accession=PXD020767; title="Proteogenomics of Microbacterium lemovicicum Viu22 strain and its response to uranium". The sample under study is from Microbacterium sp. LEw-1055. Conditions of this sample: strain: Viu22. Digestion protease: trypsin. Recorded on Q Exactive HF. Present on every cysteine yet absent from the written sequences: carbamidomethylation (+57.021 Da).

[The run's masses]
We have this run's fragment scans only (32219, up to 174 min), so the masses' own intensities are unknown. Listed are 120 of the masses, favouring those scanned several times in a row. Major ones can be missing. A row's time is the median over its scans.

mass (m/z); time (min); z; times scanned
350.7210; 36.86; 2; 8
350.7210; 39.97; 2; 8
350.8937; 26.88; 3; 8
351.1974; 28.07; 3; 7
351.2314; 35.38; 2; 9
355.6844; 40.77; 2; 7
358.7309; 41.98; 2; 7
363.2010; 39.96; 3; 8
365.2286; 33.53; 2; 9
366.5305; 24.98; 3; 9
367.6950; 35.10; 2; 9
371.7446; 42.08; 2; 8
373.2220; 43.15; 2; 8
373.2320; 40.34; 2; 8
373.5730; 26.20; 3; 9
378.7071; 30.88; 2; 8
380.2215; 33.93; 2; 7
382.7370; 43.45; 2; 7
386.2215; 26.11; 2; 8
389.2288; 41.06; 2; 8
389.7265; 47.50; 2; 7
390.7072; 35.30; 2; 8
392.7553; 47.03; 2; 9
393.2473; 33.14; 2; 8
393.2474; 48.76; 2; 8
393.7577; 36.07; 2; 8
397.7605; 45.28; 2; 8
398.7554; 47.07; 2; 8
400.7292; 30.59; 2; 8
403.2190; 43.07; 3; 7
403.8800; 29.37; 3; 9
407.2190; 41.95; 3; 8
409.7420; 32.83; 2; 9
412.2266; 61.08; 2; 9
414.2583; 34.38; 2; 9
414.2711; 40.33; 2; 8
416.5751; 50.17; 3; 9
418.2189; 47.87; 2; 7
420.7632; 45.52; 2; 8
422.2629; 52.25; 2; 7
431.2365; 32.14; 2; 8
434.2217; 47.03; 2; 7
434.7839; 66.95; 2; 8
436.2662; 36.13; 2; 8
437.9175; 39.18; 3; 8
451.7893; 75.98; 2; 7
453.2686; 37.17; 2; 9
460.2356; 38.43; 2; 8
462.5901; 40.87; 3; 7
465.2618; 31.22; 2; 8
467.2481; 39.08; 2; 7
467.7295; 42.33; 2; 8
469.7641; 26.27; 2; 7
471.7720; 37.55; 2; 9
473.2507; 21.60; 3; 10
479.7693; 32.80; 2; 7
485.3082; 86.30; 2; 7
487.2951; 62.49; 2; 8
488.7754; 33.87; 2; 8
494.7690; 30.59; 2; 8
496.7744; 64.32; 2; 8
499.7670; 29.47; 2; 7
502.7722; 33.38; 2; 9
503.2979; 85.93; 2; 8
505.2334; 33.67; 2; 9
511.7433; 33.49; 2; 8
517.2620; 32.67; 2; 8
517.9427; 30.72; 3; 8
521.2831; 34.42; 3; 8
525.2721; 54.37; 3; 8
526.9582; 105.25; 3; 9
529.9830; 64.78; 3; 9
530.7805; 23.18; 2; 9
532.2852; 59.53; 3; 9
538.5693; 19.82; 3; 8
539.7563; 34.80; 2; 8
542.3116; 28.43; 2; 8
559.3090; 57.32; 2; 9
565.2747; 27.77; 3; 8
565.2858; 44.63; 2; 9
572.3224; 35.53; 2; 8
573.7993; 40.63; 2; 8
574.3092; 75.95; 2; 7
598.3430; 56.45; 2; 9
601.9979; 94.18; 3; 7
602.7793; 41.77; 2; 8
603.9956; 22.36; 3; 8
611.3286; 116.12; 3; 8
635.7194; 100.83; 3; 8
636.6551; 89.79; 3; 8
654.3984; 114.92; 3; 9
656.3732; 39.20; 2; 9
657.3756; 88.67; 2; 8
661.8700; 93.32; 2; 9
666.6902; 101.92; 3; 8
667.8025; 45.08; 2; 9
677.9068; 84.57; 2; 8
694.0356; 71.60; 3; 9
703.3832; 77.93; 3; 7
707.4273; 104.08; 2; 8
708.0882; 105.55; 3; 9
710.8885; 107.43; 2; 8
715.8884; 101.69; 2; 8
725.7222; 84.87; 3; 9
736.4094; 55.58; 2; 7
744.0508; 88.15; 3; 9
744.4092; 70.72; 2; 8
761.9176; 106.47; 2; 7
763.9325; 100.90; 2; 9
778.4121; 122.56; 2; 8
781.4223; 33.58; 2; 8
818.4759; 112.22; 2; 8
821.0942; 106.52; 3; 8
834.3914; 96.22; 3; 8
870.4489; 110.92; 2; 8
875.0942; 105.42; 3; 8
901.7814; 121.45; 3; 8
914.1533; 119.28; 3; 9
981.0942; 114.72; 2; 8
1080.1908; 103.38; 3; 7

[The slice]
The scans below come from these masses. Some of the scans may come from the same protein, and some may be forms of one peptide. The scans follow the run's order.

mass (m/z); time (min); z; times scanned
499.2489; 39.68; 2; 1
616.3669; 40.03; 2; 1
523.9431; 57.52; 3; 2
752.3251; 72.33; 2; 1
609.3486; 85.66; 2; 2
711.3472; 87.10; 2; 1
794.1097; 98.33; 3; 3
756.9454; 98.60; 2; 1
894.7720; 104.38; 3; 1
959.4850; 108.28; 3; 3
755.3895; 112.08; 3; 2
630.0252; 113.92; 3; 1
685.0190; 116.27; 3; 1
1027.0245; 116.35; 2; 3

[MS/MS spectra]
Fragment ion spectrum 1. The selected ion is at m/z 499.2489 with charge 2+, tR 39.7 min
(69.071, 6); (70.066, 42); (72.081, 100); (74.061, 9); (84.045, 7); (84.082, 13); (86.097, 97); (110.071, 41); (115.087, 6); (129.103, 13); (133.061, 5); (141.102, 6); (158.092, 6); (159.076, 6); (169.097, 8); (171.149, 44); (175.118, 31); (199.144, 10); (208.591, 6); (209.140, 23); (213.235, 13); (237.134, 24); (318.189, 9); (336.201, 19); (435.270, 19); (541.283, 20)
First choice: unknown

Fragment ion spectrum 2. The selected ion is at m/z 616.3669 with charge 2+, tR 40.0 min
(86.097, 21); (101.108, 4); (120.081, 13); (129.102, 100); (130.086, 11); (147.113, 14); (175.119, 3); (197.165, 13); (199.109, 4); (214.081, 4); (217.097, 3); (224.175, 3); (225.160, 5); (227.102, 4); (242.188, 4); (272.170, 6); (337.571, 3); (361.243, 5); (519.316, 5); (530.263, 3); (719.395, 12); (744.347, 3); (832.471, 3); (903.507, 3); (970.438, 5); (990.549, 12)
First choice: KLSAIAESATLK
Conf.: firm
Explained peaks: 86.097 is Imm-L/I, 101.108 is a1, 129.102 is y1-18, 130.086 is y1-17, 147.113 is y1, 224.175 is b2-18, 225.160 is b2-17, 242.188 is b2, 361.243 is y3, 519.316 is y5, 719.395 is y7, 832.471 is y8, 903.507 is y9, 990.549 is y10

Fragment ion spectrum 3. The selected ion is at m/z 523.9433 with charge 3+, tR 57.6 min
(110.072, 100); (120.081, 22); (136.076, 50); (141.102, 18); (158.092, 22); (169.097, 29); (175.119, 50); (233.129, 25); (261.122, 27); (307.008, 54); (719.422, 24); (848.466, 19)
First choice: APYVPGHEFAGVVAR
Conf.: good
Explained peaks: 110.072 is Imm-H, 120.081 is Imm-F, 136.076 is Imm-Y, 141.102 is a2, 158.092 is y1-17, 169.097 is b2, 175.119 is y1, 233.129 is PY-28 internal, 261.122 is PY internal, 719.422 is y7, 848.466 is y8

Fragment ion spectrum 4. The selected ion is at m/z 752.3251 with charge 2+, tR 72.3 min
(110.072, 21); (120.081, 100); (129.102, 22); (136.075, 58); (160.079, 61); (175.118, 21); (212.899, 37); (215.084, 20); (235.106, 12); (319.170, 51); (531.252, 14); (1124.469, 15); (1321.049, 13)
First choice: MTFSFEETPDGSR
Conf.: good
Explained peaks: 120.081 is Imm-F, 175.118 is y1, 215.084 is b2-18, 235.106 is FS internal, 319.170 is y3, 531.252 is y5, 1124.469 is y10

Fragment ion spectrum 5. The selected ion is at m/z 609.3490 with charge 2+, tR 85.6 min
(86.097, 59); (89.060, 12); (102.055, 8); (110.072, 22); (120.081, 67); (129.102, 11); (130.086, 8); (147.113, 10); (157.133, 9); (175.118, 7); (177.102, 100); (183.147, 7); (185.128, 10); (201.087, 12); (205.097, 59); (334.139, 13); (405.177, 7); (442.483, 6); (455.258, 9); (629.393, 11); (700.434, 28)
First choice: GFEALAAGAALVK
Conf.: firm
Explained peaks: 86.097 is Imm-L/I, 102.055 is Imm-E, 120.081 is Imm-F, 129.102 is y1-18, 130.086 is y1-17, 147.113 is y1, 157.133 is AL-28 internal, 177.102 is a2, 185.128 is AL internal, 201.087 is EA internal, 205.097 is b2, 334.139 is b3, 405.177 is b4, 629.393 is y7, 700.434 is y8

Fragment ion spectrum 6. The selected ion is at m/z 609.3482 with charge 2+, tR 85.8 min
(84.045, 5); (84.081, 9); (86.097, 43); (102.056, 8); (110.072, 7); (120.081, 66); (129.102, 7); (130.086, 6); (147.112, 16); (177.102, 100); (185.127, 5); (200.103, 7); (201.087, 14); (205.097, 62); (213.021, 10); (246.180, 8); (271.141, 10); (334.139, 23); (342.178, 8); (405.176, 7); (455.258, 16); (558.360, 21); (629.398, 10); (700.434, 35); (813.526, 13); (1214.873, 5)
Same precursor as scan 5 and at about the same time. The peaks in common include that scan's b2, b3, b4, y1, y7 and y8.
First choice: GFEALAAGAALVK
Conf.: firm
Explained peaks: 84.045 is Imm-E-18, 84.081 is Imm-K-17, 86.097 is Imm-L/I, 102.056 is Imm-E, 120.081 is Imm-F, 129.102 is y1-18, 130.086 is y1-17, 147.112 is y1, 177.102 is a2, 185.127 is AL internal, 200.103 is AAG internal, 201.087 is EA internal, 205.097 is b2, 246.180 is y2, 271.141 is AAGA internal, 334.139 is b3, 405.176 is b4, 558.360 is y6, 629.398 is y7, 700.434 is y8, 813.526 is y9

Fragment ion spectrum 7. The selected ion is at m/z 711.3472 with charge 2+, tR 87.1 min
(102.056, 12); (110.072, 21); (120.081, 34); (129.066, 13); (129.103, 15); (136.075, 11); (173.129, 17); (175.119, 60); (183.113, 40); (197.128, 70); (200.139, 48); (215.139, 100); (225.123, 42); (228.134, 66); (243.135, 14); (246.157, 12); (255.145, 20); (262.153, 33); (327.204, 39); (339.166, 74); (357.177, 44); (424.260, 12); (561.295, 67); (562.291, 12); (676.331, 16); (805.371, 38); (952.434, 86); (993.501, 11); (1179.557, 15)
First choice: EINIFEDGLESR
Conf.: firm
Explained peaks: 102.056 is a1, 120.081 is Imm-F, 175.119 is y1, 200.139 is IN-28 internal, 215.139 is a2, 225.123 is b2-18, 228.134 is IN internal, 243.135 is b2, 262.153 is y2, 339.166 is b3-18, 357.177 is b3, 561.295 is y5, 676.331 is y6, 805.371 is y7, 952.434 is y8, 1179.557 is y10

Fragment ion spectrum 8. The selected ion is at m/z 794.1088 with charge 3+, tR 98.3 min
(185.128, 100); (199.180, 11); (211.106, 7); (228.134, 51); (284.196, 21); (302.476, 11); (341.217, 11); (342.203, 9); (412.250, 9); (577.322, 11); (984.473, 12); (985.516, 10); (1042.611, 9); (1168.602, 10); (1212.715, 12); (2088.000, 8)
First choice: AIVQLAADRDDLGPVLRPWFK
Conf.: good
Explained peaks: 185.128 is b2, 228.134 is VQ internal, 284.196 is b3, 341.217 is IVQ internal, 412.250 is b4, 577.322 is y4, 1042.611 is y8, 1168.602 is b11, 1212.715 is y10

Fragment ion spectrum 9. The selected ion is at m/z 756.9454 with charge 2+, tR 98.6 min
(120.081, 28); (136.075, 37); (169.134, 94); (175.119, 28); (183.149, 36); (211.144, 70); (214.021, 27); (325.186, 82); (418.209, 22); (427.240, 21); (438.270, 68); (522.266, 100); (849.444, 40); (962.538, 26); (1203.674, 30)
First choice: IPVQLLVIDSPYR
Conf.: firm
Explained peaks: 136.075 is Imm-Y, 175.119 is y1, 183.149 is a2, 211.144 is b2, 325.186 is PVQ internal, 418.209 is y3-17, 438.270 is b4, 522.266 is y4, 849.444 is y7, 962.538 is y8, 1203.674 is y10

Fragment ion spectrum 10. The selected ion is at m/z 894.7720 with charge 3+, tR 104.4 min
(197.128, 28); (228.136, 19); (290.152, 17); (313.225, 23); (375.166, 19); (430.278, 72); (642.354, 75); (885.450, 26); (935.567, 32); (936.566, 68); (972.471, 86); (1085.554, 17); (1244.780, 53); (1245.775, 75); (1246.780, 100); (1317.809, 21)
First choice: VAVESGADAIYPGYGFLSENPDLAAR
Conf.: tentative
Explained peaks: 375.166 is PGYG internal, 430.278 is y4, 642.354 is y6, 972.471 is y9, 1085.554 is y10

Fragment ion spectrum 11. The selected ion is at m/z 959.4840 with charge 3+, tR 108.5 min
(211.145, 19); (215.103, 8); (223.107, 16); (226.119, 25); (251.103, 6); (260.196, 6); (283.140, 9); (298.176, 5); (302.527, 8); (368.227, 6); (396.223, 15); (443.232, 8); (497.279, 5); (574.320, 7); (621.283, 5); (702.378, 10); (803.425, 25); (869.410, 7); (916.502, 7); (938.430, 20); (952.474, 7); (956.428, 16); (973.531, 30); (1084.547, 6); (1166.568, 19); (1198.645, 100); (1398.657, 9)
First choice: DVYKDTFSPLYSYVPQGLTGANEALK
Conf.: good
Explained peaks: 211.145 is PL internal, 215.103 is b2, 223.107 is YS-28 internal, 226.119 is PQ internal, 251.103 is YS internal, 260.196 is y2, 283.140 is PQG internal, 298.176 is SPL internal, 396.223 is PQGL internal, 574.320 is y5, 621.283 is b5, 702.378 is y7, 803.425 is y8, 869.410 is b7, 916.502 is y9, 938.430 is b8-18, 952.474 is b16^2+, 956.428 is b8, 973.531 is y10, 1084.547 is y11-17, 1166.568 is b10, 1198.645 is y12, 1398.657 is b12-18

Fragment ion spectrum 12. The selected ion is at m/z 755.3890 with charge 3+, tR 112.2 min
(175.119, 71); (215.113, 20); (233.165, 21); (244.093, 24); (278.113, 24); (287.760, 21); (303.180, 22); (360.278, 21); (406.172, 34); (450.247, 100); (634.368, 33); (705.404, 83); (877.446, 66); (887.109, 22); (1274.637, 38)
First choice: YNQLLRIEEDLGDAAIFAGR
Conf.: good
Explained peaks: 175.119 is y1, 215.113 is y2-17, 244.093 is GDA internal, 278.113 is b2, 303.180 is y3, 406.172 is b3, 450.247 is y4, 634.368 is y6, 705.404 is y7, 877.446 is y9, 1274.637 is b10

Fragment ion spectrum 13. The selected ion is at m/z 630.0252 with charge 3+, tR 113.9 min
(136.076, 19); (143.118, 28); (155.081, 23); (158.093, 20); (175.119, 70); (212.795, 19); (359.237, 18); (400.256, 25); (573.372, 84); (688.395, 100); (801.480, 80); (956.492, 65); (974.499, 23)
First choice: GIGRPSTFASIIDTIIAR
Conf.: good
Explained peaks: 143.118 is a2, 158.093 is y1-17, 175.119 is y1, 359.237 is y3, 573.372 is y5, 688.395 is y6, 801.480 is y7, 956.492 is b10-18, 974.499 is b10

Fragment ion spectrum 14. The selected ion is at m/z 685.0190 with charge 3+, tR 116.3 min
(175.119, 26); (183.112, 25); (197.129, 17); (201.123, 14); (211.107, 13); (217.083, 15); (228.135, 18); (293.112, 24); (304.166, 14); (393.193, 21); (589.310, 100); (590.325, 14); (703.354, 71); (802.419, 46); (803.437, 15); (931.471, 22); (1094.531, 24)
First choice: LNFGVLSEVYEVNPVMSR
Conf.: good
Explained peaks: 175.119 is y1, 183.112 is LS-18 internal, 197.129 is PV internal, 201.123 is LS internal, 211.107 is b2-17, 217.083 is SE internal, 228.135 is b2, 293.112 is YE internal, 304.166 is FGV internal, 393.193 is y3, 589.310 is y5, 703.354 is y6, 802.419 is y7, 931.471 is y8, 1094.531 is y9

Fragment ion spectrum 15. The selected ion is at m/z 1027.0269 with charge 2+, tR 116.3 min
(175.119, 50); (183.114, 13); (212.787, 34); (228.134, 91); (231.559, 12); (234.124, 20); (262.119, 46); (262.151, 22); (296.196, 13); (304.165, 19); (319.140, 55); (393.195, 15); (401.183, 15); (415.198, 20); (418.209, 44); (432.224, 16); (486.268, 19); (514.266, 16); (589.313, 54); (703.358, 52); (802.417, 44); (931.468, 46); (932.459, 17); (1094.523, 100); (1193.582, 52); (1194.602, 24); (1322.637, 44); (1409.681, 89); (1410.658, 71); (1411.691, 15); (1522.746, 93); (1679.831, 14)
Same neutral mass as scan 14, at another charge and at about the same time. The peaks in common include that scan's b2, y1, y3, y5, y6, y7, y8 and y9.
First choice: LNFGVLSEVYEVNPVMSR
Conf.: firm
Explained peaks: 175.119 is y1, 228.134 is b2, 234.124 is NF-28 internal, 262.119 is NF internal, 262.151 is y2, 304.165 is FGV internal, 319.140 is NFG internal, 393.195 is y3, 415.198 is b4-17, 418.209 is NFGV internal, 432.224 is b4, 514.266 is b5-17, 589.313 is y5, 703.358 is y6, 802.417 is y7, 931.468 is y8, 1094.523 is y9, 1193.582 is y10, 1322.637 is y11, 1409.681 is y12, 1522.746 is y13

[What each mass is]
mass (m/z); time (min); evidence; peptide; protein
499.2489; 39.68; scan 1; no label; -
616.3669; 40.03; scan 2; KLSAIAESATLK; Aminotransferase (A0A147F9L7)
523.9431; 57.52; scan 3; APYVPGHEFAGVVAR; -
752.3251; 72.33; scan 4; MTFSFEETPDGSR; -
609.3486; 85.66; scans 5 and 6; GFEALAAGAALVK; -
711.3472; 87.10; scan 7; EINIFEDGLESR; -
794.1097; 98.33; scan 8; AIVQLAADRDDLGPVLRPWFK; -
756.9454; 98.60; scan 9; IPVQLLVIDSPYR; -
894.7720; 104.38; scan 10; VAVESGADAIYPGYGFLSENPDLAAR (uncertain); -
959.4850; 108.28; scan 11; DVYKDTFSPLYSYVPQGLTGANEALK; -
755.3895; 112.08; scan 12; YNQLLRIEEDLGDAAIFAGR; -
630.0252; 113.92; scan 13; GIGRPSTFASIIDTIIAR; -
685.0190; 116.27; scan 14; LNFGVLSEVYEVNPVMSR; -
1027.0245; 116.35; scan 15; LNFGVLSEVYEVNPVMSR; -